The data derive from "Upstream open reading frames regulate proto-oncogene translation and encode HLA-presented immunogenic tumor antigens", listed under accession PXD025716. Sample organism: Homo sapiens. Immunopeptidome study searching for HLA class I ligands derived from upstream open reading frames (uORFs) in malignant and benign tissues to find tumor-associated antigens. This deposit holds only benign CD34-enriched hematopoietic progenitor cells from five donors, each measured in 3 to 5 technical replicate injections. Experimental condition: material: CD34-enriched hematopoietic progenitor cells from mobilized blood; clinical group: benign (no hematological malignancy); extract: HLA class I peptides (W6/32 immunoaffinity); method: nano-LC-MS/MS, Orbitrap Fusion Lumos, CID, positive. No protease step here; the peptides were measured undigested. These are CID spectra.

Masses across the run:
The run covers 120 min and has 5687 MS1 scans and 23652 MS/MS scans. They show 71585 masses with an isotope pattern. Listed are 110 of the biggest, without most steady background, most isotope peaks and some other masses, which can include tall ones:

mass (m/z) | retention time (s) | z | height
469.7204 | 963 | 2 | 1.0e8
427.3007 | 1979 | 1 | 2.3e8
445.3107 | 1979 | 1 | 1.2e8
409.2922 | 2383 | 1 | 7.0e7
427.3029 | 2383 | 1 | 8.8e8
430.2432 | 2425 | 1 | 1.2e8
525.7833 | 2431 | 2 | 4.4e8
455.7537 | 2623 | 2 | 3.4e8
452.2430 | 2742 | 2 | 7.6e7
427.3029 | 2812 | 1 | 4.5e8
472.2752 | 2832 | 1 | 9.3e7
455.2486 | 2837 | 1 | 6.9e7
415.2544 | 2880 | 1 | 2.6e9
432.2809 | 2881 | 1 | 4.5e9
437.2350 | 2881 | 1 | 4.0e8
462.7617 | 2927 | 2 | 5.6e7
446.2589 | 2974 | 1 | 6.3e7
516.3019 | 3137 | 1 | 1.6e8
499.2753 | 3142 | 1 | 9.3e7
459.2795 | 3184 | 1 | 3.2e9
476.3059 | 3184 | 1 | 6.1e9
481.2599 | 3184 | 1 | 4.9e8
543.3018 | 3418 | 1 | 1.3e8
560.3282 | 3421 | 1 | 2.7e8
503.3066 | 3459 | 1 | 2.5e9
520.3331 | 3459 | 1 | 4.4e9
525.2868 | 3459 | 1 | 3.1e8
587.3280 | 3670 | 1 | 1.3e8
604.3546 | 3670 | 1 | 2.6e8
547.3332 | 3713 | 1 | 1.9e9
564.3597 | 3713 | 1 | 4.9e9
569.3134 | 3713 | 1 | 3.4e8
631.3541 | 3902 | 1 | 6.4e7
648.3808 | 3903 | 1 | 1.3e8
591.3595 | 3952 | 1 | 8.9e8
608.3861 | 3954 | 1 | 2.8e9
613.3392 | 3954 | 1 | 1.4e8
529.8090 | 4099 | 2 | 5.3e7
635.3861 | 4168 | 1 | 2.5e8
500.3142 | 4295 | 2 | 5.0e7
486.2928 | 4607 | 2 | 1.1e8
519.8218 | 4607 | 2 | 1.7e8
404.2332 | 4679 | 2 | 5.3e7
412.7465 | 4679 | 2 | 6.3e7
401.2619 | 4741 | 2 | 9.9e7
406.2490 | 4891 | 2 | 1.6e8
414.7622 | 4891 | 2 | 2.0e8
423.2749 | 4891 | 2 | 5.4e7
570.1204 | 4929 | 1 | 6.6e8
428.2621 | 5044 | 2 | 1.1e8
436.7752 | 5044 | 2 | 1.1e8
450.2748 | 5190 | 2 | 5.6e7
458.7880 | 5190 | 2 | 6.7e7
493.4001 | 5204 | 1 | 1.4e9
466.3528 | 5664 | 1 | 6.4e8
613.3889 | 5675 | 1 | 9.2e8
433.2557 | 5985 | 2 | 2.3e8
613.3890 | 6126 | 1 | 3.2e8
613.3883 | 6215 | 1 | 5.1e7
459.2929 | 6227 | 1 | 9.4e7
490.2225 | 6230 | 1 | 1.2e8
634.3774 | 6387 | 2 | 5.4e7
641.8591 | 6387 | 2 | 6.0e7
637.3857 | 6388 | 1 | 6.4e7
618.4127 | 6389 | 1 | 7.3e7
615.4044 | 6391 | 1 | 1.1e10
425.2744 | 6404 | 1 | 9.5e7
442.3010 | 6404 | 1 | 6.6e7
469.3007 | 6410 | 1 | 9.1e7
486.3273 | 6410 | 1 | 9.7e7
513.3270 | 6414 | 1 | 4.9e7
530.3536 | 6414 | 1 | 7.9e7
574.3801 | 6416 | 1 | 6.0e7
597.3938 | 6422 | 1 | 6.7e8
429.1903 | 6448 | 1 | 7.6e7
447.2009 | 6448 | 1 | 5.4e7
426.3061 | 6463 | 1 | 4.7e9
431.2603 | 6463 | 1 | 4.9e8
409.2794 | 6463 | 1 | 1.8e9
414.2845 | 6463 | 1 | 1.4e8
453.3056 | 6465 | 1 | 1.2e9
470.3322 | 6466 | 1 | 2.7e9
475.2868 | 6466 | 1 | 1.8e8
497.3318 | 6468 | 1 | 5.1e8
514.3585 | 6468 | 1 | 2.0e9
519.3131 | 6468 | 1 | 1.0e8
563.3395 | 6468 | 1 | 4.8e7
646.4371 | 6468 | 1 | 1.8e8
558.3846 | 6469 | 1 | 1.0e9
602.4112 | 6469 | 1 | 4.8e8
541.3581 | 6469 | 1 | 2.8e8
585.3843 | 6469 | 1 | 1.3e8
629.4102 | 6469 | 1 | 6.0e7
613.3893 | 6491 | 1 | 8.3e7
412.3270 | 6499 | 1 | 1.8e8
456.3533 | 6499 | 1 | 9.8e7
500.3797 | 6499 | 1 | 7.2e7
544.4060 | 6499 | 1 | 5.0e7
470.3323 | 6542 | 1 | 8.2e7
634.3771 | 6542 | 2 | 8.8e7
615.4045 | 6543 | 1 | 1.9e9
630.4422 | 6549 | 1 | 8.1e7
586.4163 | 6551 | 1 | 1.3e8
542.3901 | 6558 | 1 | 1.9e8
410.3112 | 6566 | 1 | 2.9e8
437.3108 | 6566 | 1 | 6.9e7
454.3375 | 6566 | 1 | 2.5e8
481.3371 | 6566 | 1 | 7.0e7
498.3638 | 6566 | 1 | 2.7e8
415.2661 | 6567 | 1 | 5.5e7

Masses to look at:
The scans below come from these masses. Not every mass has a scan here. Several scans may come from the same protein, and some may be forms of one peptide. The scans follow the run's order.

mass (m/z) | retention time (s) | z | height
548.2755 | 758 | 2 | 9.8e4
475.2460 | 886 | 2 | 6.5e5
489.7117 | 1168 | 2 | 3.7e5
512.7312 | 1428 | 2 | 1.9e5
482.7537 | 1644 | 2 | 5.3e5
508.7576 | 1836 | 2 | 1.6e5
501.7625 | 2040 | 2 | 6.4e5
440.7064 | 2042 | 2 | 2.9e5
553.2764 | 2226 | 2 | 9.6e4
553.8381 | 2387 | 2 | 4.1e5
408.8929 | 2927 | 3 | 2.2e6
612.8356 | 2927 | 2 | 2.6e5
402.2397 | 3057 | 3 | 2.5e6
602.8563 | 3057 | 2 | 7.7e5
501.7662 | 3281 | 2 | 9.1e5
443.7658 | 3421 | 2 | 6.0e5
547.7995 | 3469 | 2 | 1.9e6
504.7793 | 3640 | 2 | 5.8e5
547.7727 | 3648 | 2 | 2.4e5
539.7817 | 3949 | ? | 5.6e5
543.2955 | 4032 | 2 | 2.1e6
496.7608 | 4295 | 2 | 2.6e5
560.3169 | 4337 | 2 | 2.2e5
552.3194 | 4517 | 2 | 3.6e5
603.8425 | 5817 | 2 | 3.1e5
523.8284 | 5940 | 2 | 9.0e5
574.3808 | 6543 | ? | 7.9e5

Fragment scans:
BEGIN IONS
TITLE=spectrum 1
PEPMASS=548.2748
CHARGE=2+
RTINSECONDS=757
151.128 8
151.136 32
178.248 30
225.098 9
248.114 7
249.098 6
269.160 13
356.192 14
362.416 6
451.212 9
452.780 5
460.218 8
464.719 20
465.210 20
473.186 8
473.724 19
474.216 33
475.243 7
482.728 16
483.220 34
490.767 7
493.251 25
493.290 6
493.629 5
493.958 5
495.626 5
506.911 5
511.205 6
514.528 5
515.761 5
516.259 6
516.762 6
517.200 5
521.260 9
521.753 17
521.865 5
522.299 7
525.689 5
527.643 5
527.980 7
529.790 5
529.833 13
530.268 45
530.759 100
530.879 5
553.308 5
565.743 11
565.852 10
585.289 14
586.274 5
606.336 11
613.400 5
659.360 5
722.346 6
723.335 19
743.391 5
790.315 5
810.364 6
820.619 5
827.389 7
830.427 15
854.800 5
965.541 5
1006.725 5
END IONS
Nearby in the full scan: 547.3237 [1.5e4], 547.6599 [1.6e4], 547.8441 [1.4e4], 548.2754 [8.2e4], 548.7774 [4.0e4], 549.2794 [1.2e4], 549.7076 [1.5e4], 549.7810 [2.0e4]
Top candidate: QHSHIHSHL [near certain, 99%]
From: Arginine-glutamic acid dipeptide repeats protein (RERE, Q9P2R6) (or a close relative)
Marked peaks:
- y(2) +HL, 269.160
- y(3) +S, 356.192
- y(4) +H, 493.251
- y(5) +I, 606.336
- y(6) +H, 743.391
- y(7) +S, 830.427
- b(7), 827.389
- b(8)^2+ +H, 482.728
- y(4)-H2O, 475.243
- b(2)-H2O, 248.114
- b(2)-NH3, 249.098
- b(4)-NH3, 473.186
- b(5)-H2O, 585.289
- b(5)-NH3, 586.274
- b(6)-H2O, 722.346
- b(6)-NH3, 723.335
- b(7)-NH3, 810.364
- b(8)-H2O^2+, 473.724
- b(8)-NH3^2+, 474.216

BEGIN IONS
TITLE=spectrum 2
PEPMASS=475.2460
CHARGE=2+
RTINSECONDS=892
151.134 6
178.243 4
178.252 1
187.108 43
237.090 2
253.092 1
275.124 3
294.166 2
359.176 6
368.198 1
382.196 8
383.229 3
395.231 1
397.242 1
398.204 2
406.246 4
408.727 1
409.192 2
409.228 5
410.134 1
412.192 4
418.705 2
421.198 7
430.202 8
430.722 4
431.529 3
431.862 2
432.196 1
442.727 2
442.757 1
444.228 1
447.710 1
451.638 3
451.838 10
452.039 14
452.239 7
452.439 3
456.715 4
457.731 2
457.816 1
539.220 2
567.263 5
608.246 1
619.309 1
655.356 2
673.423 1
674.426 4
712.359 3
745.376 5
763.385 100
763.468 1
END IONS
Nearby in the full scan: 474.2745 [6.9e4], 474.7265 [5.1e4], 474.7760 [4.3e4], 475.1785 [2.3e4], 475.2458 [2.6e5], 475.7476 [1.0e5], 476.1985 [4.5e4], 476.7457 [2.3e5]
Top candidate: RHDGTPVPA [near certain, 99%]
From: Apolipoprotein B receptor (APOBR, Q0VD83)
Marked peaks:
- y(2) +PA, 187.108
- y(4) +PV, 383.229
- b(2) +RH, 294.166
- b(3) +D, 409.192
- b(5) +GT, 567.263
- b(7) +PV, 763.385
- b(7)^2+, 382.196
- b(8)^2+ +P, 430.722
- b(7)-H2O, 745.376
- internal HD, 253.092
- internal TPVP, 395.231

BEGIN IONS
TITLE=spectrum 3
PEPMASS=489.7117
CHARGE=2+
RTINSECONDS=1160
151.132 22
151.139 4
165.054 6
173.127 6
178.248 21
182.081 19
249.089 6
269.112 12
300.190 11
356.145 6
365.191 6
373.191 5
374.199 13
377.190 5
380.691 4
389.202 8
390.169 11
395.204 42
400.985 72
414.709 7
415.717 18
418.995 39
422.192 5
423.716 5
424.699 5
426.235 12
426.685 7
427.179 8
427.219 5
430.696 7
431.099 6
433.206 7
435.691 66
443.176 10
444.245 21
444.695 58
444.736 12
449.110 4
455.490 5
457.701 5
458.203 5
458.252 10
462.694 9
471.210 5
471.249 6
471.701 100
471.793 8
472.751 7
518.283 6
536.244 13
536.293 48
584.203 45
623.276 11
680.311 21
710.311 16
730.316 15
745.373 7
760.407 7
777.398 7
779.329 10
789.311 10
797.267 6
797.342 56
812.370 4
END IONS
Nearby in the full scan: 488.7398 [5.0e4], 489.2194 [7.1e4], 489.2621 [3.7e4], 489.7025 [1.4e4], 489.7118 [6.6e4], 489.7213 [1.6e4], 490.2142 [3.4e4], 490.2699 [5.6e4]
Top candidate: HPDSVSSSY [near certain, 99%]
From: Protein transport protein Sec16A (SEC16A, O15027)
Marked peaks:
- y(1) +Y, 182.081
- y(2) +S, 269.112
- y(3) +S, 356.145
- y(4) +S, 443.176
- b(5), 536.244
- b(6) +S, 623.276
- b(7) +S, 710.311
- b(8) +S, 797.342
- b(8)-H2O, 779.329
- b(8)-H2O^2+, 390.169

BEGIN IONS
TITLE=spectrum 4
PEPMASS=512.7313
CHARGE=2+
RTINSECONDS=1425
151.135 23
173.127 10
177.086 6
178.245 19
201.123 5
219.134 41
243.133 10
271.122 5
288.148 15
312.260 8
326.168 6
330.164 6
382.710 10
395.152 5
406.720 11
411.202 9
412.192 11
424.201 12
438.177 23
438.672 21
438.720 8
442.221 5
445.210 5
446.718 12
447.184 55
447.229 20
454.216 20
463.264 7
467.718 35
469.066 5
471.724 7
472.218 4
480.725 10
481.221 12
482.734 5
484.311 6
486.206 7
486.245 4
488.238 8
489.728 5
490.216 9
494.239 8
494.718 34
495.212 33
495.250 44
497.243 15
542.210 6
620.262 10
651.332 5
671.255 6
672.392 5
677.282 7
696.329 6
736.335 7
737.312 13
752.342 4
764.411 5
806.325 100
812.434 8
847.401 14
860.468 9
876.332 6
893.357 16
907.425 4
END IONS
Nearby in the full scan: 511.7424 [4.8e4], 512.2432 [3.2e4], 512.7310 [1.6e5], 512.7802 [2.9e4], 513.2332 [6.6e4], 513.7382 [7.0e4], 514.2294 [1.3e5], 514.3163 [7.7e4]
Top candidate: MRAM[Oxidation]NGESL [near certain, 99%]
From: RNA-binding protein 3 (RBM3, P98179)
Marked peaks:
- y(2) +SL, 219.134
- y(7), 737.312
- b(2) +MR, 288.148
- b(5) +AM[Oxidation]N, 620.262
- b(6) +G, 677.282
- b(7) +E, 806.325
- b(8) +S, 893.357
- b(8)^2+, 447.184
- y(2)-H2O, 201.123
- y(3)-H2O, 330.164
- b(2)-NH3, 271.122
- b(4)-CH4SO, 442.221
- b(7)-NH3^2+, 395.152
- b(8)-NH3, 876.332
- b(8)-H2O^2+, 438.177
- b(8)-NH3^2+, 438.672

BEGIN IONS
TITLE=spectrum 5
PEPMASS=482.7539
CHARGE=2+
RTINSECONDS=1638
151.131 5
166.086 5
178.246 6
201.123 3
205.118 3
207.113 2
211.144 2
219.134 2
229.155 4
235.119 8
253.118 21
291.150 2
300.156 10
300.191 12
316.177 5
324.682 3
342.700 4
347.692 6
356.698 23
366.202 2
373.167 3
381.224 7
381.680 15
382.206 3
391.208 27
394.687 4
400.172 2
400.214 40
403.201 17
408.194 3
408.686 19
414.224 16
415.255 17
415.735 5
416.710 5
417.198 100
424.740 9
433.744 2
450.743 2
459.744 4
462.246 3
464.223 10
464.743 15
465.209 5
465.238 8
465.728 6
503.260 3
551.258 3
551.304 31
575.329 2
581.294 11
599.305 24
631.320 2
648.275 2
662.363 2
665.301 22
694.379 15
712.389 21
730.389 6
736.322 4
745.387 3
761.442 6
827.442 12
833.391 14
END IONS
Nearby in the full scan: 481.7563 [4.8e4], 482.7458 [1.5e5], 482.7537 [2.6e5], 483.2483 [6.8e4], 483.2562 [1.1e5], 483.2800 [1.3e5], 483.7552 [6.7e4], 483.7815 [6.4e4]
Top candidate: HPVQHISF [near certain, 99%]
From: F-box/WD repeat-containing protein 8 (FBXW8, Q8N3Y1)
Marked peaks:
- y(1) +F, 166.086
- y(2) +S, 253.118
- y(3) +I, 366.202
- y(4) +H, 503.260
- y(5) +Q, 631.320
- y(6) +V, 730.389
- y(7) +P, 827.442
- y(7)^2+, 414.224
- b(2) +HP, 235.119
- b(4) +VQ, 462.246
- b(5) +H, 599.305
- b(5)^2+, 300.156
- b(6) +I, 712.389
- b(6)^2+, 356.698
- b(7)^2+ +S, 400.214
- b(3)-H2O, 316.177
- b(5)-H2O, 581.294
- b(5)-H2O^2+, 291.150
- b(6)-H2O, 694.379
- b(6)-H2O^2+, 347.692
- b(7)-H2O^2+, 391.208
- internal PVQHI, 575.329
- internal PVQHIS, 662.363
Likely also present: GHLENNPAL (2+), giving y(3) 300.191, b(5) 551.258, b(6) 665.301, b(8) 833.391

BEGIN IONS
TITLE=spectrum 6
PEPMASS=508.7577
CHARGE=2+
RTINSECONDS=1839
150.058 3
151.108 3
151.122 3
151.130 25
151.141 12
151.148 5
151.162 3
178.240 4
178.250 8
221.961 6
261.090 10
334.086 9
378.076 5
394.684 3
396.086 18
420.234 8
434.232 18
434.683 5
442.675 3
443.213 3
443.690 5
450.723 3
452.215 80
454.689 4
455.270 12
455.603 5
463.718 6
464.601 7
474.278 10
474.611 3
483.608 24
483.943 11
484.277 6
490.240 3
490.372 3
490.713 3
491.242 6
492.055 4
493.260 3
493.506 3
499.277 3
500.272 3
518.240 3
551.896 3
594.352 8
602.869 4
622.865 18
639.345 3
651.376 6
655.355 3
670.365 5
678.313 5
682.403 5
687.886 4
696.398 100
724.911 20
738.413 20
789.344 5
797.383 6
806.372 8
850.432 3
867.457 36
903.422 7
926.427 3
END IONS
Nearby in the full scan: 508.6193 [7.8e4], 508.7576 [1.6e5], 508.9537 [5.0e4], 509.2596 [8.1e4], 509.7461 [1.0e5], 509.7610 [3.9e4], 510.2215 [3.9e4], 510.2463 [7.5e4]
Top candidate: LPQKGDVEM [near certain, 99%]
From: DNA (cytosine-5)-methyltransferase 1 (DNMT1, P26358)
Marked peaks:
- y(1) +M, 150.058
- y(6), 678.313
- y(7) +Q, 806.372
- y(8) +P, 903.422
- y(8)^2+, 452.215
- b(6), 639.345
- b(7) +V, 738.413
- b(8) +E, 867.457
- b(8)^2+, 434.232
- y(2)-H2O, 261.090
- y(7)-NH3, 789.344
- y(7)-H2O^2+, 394.684
- y(8)-H2O^2+, 443.213
- b(8)-NH3, 850.432

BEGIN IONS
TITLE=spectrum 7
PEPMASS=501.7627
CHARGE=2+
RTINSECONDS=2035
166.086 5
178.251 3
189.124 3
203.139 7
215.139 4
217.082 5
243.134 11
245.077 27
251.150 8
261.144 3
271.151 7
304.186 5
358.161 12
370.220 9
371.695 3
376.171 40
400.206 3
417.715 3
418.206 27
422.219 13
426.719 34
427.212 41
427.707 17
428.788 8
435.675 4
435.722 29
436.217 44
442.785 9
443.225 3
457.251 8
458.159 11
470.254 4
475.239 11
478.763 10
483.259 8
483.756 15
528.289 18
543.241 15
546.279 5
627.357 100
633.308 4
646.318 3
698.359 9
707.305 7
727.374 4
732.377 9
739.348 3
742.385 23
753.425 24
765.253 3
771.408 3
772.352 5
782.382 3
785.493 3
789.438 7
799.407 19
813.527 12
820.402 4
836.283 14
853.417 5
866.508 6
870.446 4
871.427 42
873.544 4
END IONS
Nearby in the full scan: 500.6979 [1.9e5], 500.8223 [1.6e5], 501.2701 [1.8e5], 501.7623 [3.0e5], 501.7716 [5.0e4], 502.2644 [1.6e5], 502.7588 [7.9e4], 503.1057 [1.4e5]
Top candidate: NRVSAVDEL [near certain, 99%]
From: E3 ubiquitin-protein ligase SHPRH (SHPRH, Q149N8)
Marked peaks:
- y(2) +EL, 261.144
- y(3) +D, 376.171
- y(4) +V, 475.239
- y(5) +A, 546.279
- y(6) +S, 633.308
- y(7) +V, 732.377
- b(2) +NR, 271.151
- b(3) +V, 370.220
- b(4) +S, 457.251
- b(5) +A, 528.289
- b(6) +V, 627.357
- b(7) +D, 742.385
- b(7)^2+, 371.695
- b(8) +E, 871.427
- b(8)^2+, 436.217
- y(2)-H2O, 243.134
- y(3)-H2O, 358.161
- b(8)-H2O, 853.417
- b(8)-H2O^2+, 427.212
- b(8)-NH3^2+, 427.707
- internal DE-CO, 217.082
- internal DE, 245.077

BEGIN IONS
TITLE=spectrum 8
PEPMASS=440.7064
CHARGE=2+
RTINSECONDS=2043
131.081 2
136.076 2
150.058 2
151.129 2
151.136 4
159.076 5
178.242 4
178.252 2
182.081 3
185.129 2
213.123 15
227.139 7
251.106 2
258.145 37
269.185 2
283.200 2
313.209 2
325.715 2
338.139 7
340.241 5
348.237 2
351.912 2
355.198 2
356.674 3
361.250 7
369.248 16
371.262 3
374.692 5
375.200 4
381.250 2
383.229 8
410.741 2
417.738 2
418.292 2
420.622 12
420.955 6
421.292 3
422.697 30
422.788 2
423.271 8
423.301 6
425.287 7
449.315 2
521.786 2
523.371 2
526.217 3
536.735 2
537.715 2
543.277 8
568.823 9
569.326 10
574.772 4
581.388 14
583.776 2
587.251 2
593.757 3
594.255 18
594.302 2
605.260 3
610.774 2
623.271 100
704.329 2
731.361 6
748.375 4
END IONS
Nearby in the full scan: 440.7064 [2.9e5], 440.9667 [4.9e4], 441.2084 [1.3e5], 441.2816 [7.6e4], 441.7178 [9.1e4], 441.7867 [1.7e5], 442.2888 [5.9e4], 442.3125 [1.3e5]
Top candidate: SAVPSTSTM [near certain, 99%]
From: Stimulator of interferon genes protein (STING1, Q86WV6)
Marked peaks:
- y(1) +M, 150.058
- y(2) +T, 251.106
- y(3) +S, 338.139
- y(5) +ST, 526.217
- y(6) +P, 623.271
- b(2) +SA, 159.076
- b(3) +V, 258.145
- b(4) +P, 355.198
- b(6) +ST, 543.277
- b(8) +ST, 731.361
- y(6)-H2O, 605.260
- y(7)-H2O, 704.329
- a(2), 131.081

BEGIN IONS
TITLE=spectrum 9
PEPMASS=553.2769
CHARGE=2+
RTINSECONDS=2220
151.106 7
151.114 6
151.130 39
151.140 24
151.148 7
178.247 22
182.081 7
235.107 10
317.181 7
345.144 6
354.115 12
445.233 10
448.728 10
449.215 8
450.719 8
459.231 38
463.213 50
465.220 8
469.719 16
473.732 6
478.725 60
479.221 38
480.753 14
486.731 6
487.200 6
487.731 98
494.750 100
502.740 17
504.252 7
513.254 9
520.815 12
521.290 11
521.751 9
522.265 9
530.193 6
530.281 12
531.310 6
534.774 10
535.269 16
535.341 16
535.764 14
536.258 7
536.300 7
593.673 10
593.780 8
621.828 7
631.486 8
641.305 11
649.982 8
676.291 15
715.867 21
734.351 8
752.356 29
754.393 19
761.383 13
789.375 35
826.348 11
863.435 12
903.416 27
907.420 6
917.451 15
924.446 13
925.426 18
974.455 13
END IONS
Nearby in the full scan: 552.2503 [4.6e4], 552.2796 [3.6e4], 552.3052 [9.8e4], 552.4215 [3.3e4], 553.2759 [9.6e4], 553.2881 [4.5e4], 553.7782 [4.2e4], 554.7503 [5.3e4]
Top candidate: SRDDTTLNAL [near certain, 98%]
From: Arginine-glutamic acid dipeptide repeats protein (RERE, Q9P2R6)
Marked peaks:
- y(3) +NAL, 317.181
- y(5) +TL, 531.310
- b(6), 676.291
- b(7) +L, 789.375
- b(8) +N, 903.416
- b(9) +A, 974.455
- b(9)^2+, 487.731
- b(9)-H2O^2+, 478.725
- b(9)-NH3^2+, 479.221
- a(7), 761.383

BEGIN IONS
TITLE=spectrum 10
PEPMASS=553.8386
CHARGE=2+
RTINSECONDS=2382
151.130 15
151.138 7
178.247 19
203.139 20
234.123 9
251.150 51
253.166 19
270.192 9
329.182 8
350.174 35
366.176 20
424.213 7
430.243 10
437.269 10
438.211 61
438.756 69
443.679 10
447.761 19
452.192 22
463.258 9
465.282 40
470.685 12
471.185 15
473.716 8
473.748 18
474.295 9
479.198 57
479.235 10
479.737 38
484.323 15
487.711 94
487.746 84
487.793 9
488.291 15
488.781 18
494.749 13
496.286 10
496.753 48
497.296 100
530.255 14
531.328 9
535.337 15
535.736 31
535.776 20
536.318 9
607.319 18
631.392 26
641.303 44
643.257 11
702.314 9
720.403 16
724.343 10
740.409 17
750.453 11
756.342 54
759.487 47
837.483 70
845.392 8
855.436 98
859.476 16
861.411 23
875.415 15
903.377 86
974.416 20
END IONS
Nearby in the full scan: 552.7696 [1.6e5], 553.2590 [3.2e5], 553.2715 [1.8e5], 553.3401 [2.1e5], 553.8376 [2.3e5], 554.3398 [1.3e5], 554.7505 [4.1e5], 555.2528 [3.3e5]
Top candidate: IRSSYIRVL [near certain, 99%]
From: DNA replication licensing factor MCM5 (MCM5, P33992)
Marked peaks:
- y(6), 750.453
- y(7) +S, 837.483
- y(8)^2+ +R, 497.296
- b(2) +IR, 270.192
- b(5) +SSY, 607.319
- b(6) +I, 720.403
- b(7)^2+ +R, 438.756
- b(8)^2+ +V, 488.291
- y(8)-NH3^2+, 488.781
- b(2)-NH3, 253.166
- b(7)-NH3, 859.476
- b(7)-NH3^2+, 430.243
Likely also present: IHDFQPHVI (2+), giving b(2) 251.150, b(3) 366.176, y(4) 465.282, b(5) 641.303, y(6) 740.409, y(7) 855.436, b(7) 875.415

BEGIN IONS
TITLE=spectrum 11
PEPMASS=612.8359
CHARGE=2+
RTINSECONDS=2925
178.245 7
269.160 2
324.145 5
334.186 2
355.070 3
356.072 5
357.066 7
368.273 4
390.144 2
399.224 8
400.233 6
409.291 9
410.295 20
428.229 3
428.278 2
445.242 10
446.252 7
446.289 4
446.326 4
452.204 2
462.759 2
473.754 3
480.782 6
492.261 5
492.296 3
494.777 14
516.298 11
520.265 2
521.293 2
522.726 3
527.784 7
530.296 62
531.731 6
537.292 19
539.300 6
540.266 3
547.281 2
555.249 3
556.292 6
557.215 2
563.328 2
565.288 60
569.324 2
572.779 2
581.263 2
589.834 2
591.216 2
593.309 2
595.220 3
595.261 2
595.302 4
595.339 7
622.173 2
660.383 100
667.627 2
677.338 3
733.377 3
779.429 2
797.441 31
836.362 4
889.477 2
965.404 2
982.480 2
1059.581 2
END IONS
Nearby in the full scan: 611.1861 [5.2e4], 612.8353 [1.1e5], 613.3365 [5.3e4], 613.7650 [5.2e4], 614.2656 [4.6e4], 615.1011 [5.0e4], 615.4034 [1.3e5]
Top candidate: IGAWHPARVAF [near certain, 99%]
From: Large ribosomal subunit protein uL3 (RPL3, P39023)
Marked peaks:
- y(4), 492.296
- y(5) +A, 563.328
- y(6) +P, 660.383
- y(7) +H, 797.441
- y(7)^2+, 399.224
- y(8)^2+ +W, 492.261
- y(9)^2+ +A, 527.784
- y(10)^2+ +G, 556.292
- b(4), 428.229
- b(5) +H, 565.288
- b(7) +PA, 733.377
- b(8) +R, 889.477
- b(8)^2+, 445.242
- b(9)^2+ +V, 494.777
- b(10) +A, 1059.581
- b(10)^2+, 530.296
- b(5)-H2O, 547.281
- b(10)-H2O^2+, 521.293
- a(4), 400.233
- a(5), 537.292
- internal WH, 324.145
- internal GAWH, 452.204

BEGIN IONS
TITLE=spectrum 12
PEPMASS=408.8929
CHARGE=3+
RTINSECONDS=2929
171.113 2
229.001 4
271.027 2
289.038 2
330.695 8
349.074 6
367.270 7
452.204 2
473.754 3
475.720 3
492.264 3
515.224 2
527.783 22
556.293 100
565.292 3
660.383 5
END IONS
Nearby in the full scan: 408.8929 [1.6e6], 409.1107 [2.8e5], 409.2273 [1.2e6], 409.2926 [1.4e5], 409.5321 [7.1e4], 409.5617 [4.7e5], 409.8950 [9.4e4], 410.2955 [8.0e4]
Same neutral mass as scan 11, in a different charge state and at about the same time. The peaks in common include that scan's b(5), y(6), y(8)^2+, y(9)^2+ and y(10)^2+.
Top candidate: IGAWHPARVAF [very likely, 90%]
From: Large ribosomal subunit protein uL3 (RPL3, P39023)
Marked peaks:
- y(6), 660.383
- y(6)^2+, 330.695
- y(8)^2+ +WH, 492.264
- y(9)^2+ +A, 527.783
- y(10)^2+ +G, 556.293
- b(2) +IG, 171.113
- b(5) +AWH, 565.292
- internal GAWH, 452.204

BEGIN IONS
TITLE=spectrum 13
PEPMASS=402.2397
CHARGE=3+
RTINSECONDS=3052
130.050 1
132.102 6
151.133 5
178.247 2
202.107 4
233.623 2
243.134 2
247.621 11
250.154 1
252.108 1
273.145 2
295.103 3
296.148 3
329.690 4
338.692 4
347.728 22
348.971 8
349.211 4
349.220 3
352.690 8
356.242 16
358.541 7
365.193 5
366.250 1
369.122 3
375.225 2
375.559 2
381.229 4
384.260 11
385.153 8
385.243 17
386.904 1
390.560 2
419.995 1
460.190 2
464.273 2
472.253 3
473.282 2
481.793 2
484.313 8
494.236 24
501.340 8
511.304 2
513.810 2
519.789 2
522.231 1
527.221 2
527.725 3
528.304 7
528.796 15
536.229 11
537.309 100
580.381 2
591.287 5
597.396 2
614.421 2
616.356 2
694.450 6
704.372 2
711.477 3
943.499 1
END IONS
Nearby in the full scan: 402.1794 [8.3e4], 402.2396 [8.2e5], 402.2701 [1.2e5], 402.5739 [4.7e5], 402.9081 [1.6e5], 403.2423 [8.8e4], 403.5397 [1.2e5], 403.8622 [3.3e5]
Top candidate: NHIEPLKIQL [near certain, 99%]
From: Thymidylate synthase (TYMS, P04818)
Marked peaks:
- y(1) +L, 132.102
- y(4) +KIQ, 501.340
- y(5) +L, 614.421
- y(6) +P, 711.477
- y(6)^2+, 356.242
- b(2) +NH, 252.108
- b(3) +I, 365.193
- b(4) +E, 494.236
- b(4)^2+, 247.621
- b(5) +P, 591.287
- b(5)^2+, 296.148
- b(6) +L, 704.372
- b(6)^2+, 352.690
- b(8)^2+ +KI, 473.282
- b(9)^2+ +Q, 537.309
- y(2)-NH3, 243.134
- y(4)-NH3, 484.313
- y(5)-NH3, 597.396
- y(6)-NH3, 694.450
- y(6)-NH3^2+, 347.728
- b(8)-H2O^2+, 464.273
- b(9)-H2O^2+, 528.304
- b(9)-NH3^2+, 528.796
- internal PLKIQ, 580.381

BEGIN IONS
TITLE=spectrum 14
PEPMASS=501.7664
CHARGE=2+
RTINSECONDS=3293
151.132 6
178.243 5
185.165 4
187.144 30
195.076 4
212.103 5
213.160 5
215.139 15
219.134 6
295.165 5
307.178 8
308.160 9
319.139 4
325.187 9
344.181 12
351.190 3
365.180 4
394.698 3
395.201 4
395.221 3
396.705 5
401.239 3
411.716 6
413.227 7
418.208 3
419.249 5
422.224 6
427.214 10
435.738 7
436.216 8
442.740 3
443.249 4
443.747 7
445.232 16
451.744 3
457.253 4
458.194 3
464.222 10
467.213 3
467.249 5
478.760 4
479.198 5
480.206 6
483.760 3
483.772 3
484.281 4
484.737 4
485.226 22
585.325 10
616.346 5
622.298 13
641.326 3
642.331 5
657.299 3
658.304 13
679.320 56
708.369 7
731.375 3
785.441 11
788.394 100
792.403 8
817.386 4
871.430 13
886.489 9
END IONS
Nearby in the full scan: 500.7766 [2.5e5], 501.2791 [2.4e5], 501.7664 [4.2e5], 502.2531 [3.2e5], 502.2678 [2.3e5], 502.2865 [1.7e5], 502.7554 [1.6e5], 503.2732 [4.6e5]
Top candidate: TLGDAHIYL [near certain, 99%]
From: Thymidylate synthase (TYMS, P04818)
Marked peaks:
- y(2) +YL, 295.165
- y(5) +AHI, 616.346
- y(6) +D, 731.375
- y(7) +G, 788.394
- y(7)^2+, 394.698
- b(2) +TL, 215.139
- b(7), 708.369
- b(8) +Y, 871.430
- b(8)^2+, 436.216
- b(8)-H2O^2+, 427.214
- a(2), 187.144
Likely also present: NPLGGFVHY (2+), giving b(2) 212.103, y(2) 319.139, b(3) 325.187, y(3) 418.208, y(5) 622.298, y(6) 679.320, y(7) 792.403

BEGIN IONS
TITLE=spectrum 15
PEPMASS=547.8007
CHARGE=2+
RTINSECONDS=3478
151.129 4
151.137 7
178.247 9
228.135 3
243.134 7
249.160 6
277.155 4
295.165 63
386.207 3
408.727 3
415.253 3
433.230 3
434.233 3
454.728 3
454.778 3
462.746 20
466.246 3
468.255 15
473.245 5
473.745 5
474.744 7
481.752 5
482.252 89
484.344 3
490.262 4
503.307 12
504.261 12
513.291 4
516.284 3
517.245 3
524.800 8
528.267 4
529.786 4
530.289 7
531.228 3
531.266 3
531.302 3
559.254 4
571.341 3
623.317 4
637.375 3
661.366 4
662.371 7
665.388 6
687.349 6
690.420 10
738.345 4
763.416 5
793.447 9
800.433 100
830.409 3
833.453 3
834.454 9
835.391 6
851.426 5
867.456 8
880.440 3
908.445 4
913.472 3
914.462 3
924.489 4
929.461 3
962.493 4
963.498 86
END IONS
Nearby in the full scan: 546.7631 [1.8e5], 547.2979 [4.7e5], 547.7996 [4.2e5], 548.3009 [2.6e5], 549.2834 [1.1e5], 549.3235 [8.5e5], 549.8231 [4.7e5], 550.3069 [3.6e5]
Top candidate: GLMQEKIYI [near certain, 99%]
From: DNA (cytosine-5)-methyltransferase 1 (DNMT1, P26358)
Marked peaks:
- y(2) +YI, 295.165
- y(5) +EKI, 665.388
- y(6) +Q, 793.447
- y(7) +M, 924.489
- y(7)^2+, 462.746
- b(5), 559.254
- b(6) +K, 687.349
- b(7) +I, 800.433
- b(8) +Y, 963.498
- b(8)^2+, 482.252
- y(2)-H2O, 277.155
- b(8)-H2O^2+, 473.245
- internal QEK, 386.207
- internal MQEK, 517.245
- b(8)-H2O^2+ isotope, 473.745

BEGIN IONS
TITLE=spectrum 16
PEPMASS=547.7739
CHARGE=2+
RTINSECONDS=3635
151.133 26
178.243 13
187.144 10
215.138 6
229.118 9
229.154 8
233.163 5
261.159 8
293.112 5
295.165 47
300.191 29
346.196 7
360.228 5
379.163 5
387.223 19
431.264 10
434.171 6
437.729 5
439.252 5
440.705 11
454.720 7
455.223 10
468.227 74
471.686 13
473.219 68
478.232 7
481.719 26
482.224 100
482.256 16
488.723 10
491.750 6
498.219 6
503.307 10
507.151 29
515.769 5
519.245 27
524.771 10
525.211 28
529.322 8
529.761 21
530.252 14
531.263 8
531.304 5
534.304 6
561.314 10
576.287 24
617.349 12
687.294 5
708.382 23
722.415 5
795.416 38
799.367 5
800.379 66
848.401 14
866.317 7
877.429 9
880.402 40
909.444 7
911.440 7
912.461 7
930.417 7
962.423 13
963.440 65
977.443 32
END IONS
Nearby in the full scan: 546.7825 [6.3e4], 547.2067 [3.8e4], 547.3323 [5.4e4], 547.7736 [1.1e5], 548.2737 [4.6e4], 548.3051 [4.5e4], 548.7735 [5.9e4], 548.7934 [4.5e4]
Top candidate: TLM[Oxidation]GHMLYL [toss-up, 50%]; TLMGHM[Oxidation]LYL [toss-up, 40%]
From: HBS1-like protein (HBS1L, Q9Y450)
Marked peaks (best match):
- y(2) +YL, 295.165
- y(7), 880.402
- y(7)^2+, 440.705
- b(2) +TL, 215.138
- b(6), 687.294
- b(7) +L, 800.379
- b(8) +Y, 963.440
- b(8)^2+, 482.224
- b(8)-H2O^2+, 473.219
- a(2), 187.144
- precursor-CH4SO^2+, 515.769

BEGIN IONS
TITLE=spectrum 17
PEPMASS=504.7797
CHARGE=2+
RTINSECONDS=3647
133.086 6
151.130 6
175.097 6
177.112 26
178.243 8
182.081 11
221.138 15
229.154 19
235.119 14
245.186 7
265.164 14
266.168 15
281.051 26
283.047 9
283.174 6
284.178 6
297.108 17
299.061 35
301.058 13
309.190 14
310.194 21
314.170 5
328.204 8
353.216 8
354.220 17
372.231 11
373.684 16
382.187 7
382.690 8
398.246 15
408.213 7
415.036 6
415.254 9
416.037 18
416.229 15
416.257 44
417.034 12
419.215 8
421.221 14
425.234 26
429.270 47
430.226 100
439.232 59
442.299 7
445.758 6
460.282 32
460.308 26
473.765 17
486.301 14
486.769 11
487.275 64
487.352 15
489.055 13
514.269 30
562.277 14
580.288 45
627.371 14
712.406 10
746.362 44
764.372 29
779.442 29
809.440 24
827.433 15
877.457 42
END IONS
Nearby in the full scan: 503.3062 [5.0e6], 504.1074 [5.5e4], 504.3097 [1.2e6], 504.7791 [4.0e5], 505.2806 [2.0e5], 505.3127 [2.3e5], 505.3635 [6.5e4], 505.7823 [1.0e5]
Top candidate: PHFPTPSIL [near certain, 99%]
From: Protein transport protein Sec16A (SEC16A, O15027)
Marked peaks:
- y(2) +IL, 245.186
- y(4) +PS, 429.270
- y(6) +PT, 627.371
- b(2) +PH, 235.119
- b(3) +F, 382.187
- b(5) +PT, 580.288
- b(7) +PS, 764.372
- b(7)^2+, 382.690
- b(8) +I, 877.457
- b(8)^2+, 439.232
- b(5)-H2O, 562.277
- b(7)-H2O, 746.362
- b(7)-H2O^2+, 373.684
- b(8)-H2O^2+, 430.226

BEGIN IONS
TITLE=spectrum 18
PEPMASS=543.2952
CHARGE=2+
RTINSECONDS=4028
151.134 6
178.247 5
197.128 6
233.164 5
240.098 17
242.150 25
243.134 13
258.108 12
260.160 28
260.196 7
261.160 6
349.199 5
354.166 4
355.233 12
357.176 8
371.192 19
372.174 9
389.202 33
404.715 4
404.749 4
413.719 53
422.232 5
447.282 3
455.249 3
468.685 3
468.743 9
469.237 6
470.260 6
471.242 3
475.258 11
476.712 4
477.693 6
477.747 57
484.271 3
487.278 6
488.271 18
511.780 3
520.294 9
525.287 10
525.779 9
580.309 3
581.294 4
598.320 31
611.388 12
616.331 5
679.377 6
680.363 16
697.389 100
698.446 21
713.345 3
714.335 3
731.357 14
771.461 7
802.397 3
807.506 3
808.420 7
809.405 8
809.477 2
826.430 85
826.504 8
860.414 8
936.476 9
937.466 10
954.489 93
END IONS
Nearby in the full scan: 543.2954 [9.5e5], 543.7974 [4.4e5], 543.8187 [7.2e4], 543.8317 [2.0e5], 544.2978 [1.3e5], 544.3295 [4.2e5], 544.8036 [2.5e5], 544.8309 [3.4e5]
Top candidate: QLLDQVEQI [near certain, 99%]
From: Transmembrane emp24 domain-containing protein 4 (TMED4, Q7Z7H5)
Marked peaks:
- y(2) +QI, 260.160
- y(3) +E, 389.202
- y(4) +V, 488.271
- y(5) +Q, 616.331
- y(6) +D, 731.357
- b(2) +QL, 242.150
- b(3) +L, 355.233
- b(4) +D, 470.260
- b(5) +Q, 598.320
- b(6) +V, 697.389
- b(7) +E, 826.430
- b(8) +Q, 954.489
- y(2)-NH3, 243.134
- y(3)-H2O, 371.192
- y(3)-NH3, 372.174
- y(4)-NH3, 471.242
- y(6)-H2O, 713.345
- y(6)-NH3, 714.335
- b(5)-H2O, 580.309
- b(5)-NH3, 581.294
- b(6)-H2O, 679.377
- b(6)-NH3, 680.363
- b(7)-H2O, 808.420
- b(7)-NH3, 809.405
- b(8)-H2O, 936.476
- b(8)-NH3, 937.466
- internal EQ-H2O, 240.098
- internal EQ, 258.108
- internal LDQ, 357.176

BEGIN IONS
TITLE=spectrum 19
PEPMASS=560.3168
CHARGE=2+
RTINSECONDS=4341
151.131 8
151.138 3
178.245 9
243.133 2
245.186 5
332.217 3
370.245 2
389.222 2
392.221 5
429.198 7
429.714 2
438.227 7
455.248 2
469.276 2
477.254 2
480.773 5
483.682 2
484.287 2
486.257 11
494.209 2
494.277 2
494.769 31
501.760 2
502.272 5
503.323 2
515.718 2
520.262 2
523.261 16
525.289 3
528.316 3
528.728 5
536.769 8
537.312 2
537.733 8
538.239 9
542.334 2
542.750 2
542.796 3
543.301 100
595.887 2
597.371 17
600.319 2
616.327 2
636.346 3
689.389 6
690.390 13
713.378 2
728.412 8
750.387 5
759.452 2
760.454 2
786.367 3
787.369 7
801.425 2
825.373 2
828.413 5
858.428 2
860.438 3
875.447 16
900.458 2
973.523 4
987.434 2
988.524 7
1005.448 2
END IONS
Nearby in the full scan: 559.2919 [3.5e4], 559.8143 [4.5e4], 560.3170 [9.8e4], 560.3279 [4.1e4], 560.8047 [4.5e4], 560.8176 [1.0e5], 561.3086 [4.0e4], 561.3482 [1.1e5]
Top candidate: KLQNIMM[Oxidation]LL [near certain, 99%]
From: Lymphoid-specific helicase (HELLS, Q9NRZ9)
Marked peaks:
- y(2) +LL, 245.186
- y(3) +M[Oxidation], 392.221
- y(4) +M, 523.261
- y(5) +I, 636.346
- y(6) +N, 750.387
- b(3) +KLQ, 370.245
- b(4) +N, 484.287
- b(5) +I, 597.371
- b(6) +M, 728.412
- b(7) +M[Oxidation], 875.447
- b(7)^2+, 438.227
- b(8) +L, 988.524
- b(8)^2+, 494.769
- b(7)-NH3, 858.428
- b(7)-NH3^2+, 429.714
- b(8)-NH3^2+, 486.257
- precursor-CH4SO^2+, 528.316
- internal LQNI, 469.276

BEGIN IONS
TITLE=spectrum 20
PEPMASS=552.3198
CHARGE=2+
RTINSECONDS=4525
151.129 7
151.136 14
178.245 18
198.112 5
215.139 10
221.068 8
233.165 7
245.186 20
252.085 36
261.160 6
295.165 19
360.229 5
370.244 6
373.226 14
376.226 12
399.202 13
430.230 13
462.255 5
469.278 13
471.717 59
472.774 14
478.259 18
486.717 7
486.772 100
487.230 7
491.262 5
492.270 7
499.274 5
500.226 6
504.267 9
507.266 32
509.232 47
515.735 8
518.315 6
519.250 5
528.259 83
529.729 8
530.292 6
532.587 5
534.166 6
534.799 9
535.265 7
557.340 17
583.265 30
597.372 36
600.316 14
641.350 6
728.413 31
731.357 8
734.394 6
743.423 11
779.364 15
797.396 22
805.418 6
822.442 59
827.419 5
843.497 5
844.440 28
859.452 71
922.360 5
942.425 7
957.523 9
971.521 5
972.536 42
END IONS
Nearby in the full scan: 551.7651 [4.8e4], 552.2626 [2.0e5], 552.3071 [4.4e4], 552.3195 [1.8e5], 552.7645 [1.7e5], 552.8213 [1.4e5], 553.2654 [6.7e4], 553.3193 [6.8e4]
Relative to scan 19, the neutral mass is about 15.99 Da lighter. Shared peaks include scan 19's b(3), b(5), b(6) and y(2). Shifted by that mass, divided by the ion's charge: scan 19's b(7) to 859.452, b(7)^2+ to 430.230, b(8) to 972.536, b(8)^2+ to 486.772, y(3) to 376.226.
Top candidate: KLQNIMMLL [near certain, 99%]
From: Lymphoid-specific helicase (HELLS, Q9NRZ9)
Marked peaks:
- y(2) +LL, 245.186
- y(3) +M, 376.226
- y(4) +M, 507.266
- y(6) +NI, 734.394
- b(3) +KLQ, 370.244
- b(5) +NI, 597.372
- b(6) +M, 728.413
- b(7) +M, 859.452
- b(7)^2+, 430.230
- b(8) +L, 972.536
- b(8)^2+, 486.772
- b(8)-NH3^2+, 478.259
- internal LQNI, 469.278
- internal QNIM, 487.230

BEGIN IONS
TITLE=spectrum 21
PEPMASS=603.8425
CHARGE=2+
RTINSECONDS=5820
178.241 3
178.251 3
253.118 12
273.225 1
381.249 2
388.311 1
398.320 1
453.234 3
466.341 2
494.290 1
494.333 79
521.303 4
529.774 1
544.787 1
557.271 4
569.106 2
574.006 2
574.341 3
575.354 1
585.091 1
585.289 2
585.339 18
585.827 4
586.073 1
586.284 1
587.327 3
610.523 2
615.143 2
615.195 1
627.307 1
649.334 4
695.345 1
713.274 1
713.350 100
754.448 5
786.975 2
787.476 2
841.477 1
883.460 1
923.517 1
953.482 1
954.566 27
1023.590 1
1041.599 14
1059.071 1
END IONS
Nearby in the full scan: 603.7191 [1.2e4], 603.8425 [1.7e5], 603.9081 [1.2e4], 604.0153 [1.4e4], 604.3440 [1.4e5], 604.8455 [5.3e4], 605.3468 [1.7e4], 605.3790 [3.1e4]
Top candidate: LPIGIPYSISF [near certain, 99%]
From: Sphingolipid delta(4)-desaturase DES1 (DEGS1, O15121)
Marked peaks:
- y(2) +SF, 253.118
- y(4) +SI, 453.234
- y(6) +PY, 713.350
- y(8) +GI, 883.460
- b(4), 381.249
- b(5) +I, 494.333
- b(7) +PY, 754.448
- b(8) +S, 841.477
- b(9) +I, 954.566
- b(10) +S, 1041.599
- y(6)-H2O, 695.345
- b(10)-H2O, 1023.590
- a(5), 466.341

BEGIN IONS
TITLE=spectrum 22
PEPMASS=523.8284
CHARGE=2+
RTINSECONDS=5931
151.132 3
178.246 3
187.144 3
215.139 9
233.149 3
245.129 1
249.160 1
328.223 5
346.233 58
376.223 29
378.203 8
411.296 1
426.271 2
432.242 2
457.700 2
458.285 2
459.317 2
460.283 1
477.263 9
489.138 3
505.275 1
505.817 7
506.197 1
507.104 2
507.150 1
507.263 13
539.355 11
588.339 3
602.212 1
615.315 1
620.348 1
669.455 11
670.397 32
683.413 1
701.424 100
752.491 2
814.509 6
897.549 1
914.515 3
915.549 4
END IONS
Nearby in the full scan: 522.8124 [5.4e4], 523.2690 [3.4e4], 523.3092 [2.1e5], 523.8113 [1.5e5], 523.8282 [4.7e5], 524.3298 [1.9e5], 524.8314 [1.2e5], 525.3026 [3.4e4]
Top candidate: YLTPLILTL [near certain, 99%]
From: Transmembrane protein 161A (TMEM161A, Q9NX61)
Marked peaks:
- y(2) +TL, 233.149
- y(3) +L, 346.233
- y(4) +I, 459.317
- y(6) +PL, 669.455
- b(3) +YLT, 378.203
- b(5) +PL, 588.339
- b(6) +I, 701.424
- b(7) +L, 814.509
- b(8) +T, 915.549
- y(2)-H2O, 215.139
- y(3)-H2O, 328.223
- y(7)-H2O, 752.491
- b(6)-H2O, 683.413
- b(8)-H2O, 897.549
- a(2), 249.160
Likely also present: ILAQIMPFL (2+), giving y(3) 376.223, b(4) 426.271, y(4) 507.263, b(5) 539.355, y(5) 620.348, b(6) 670.397, b(8) 914.515

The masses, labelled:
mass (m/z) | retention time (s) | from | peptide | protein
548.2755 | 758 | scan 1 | QHSHIHSHL | RERE (or a close relative)
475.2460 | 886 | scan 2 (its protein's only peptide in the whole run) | RHDGTPVPA | APOBR (rests on one peptide)
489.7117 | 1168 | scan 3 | HPDSVSSSY | SEC16A
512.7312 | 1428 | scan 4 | MRAM[Oxidation]NGESL | RBM3
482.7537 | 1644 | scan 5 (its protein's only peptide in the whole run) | HPVQHISF | FBXW8 (rests on one peptide)
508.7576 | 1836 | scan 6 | LPQKGDVEM | DNMT1
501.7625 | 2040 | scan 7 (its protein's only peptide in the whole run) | NRVSAVDEL | SHPRH (rests on one peptide)
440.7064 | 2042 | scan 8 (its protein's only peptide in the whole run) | SAVPSTSTM | STING1 (rests on one peptide)
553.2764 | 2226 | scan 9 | SRDDTTLNAL | RERE
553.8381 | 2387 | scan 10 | IRSSYIRVL | MCM5
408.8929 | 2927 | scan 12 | IGAWHPARVAF | RPL3
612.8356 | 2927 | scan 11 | IGAWHPARVAF | RPL3
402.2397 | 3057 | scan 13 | NHIEPLKIQL | TYMS
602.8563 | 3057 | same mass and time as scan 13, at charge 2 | NHIEPLKIQL | TYMS
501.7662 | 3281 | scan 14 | TLGDAHIYL | TYMS
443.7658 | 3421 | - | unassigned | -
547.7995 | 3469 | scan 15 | GLMQEKIYI | DNMT1
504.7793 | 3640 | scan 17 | PHFPTPSIL | SEC16A
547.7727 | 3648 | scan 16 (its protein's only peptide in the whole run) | TLM[Oxidation]GHMLYL (site uncertain) | HBS1L (rests on one peptide)
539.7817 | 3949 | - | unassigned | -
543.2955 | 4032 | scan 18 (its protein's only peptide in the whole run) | QLLDQVEQI | TMED4 (rests on one peptide)
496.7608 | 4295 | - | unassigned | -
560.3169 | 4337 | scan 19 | KLQNIMM[Oxidation]LL | HELLS
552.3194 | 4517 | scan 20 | KLQNIMMLL | HELLS
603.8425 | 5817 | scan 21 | LPIGIPYSISF | DEGS1
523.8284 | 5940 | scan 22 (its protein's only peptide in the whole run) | YLTPLILTL | TMEM161A (rests on one peptide)
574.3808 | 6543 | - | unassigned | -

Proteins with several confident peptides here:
- Scans 1 and 9: 2 peptides of Arginine-glutamic acid dipeptide repeats protein (RERE, Q9P2R6). These scans cover residues 357-366 and 1428-1436 of its 1566 residues. 1 of the peptides could also come from a close relative.
- Scans 3 and 17: 2 peptides of Protein transport protein Sec16A (SEC16A, O15027). These scans cover residues 248-256 and 517-525 of its 2357 residues.
- Scans 6 and 15: 2 peptides of DNA (cytosine-5)-methyltransferase 1 (DNMT1, P26358). These scans cover residues 500-508 and 1211-1219 of its 1616 residues.
- Scans 13 and 14: 2 peptides of Thymidylate synthase (TYMS, P04818). These scans cover residues 251-269 of its 313 residues.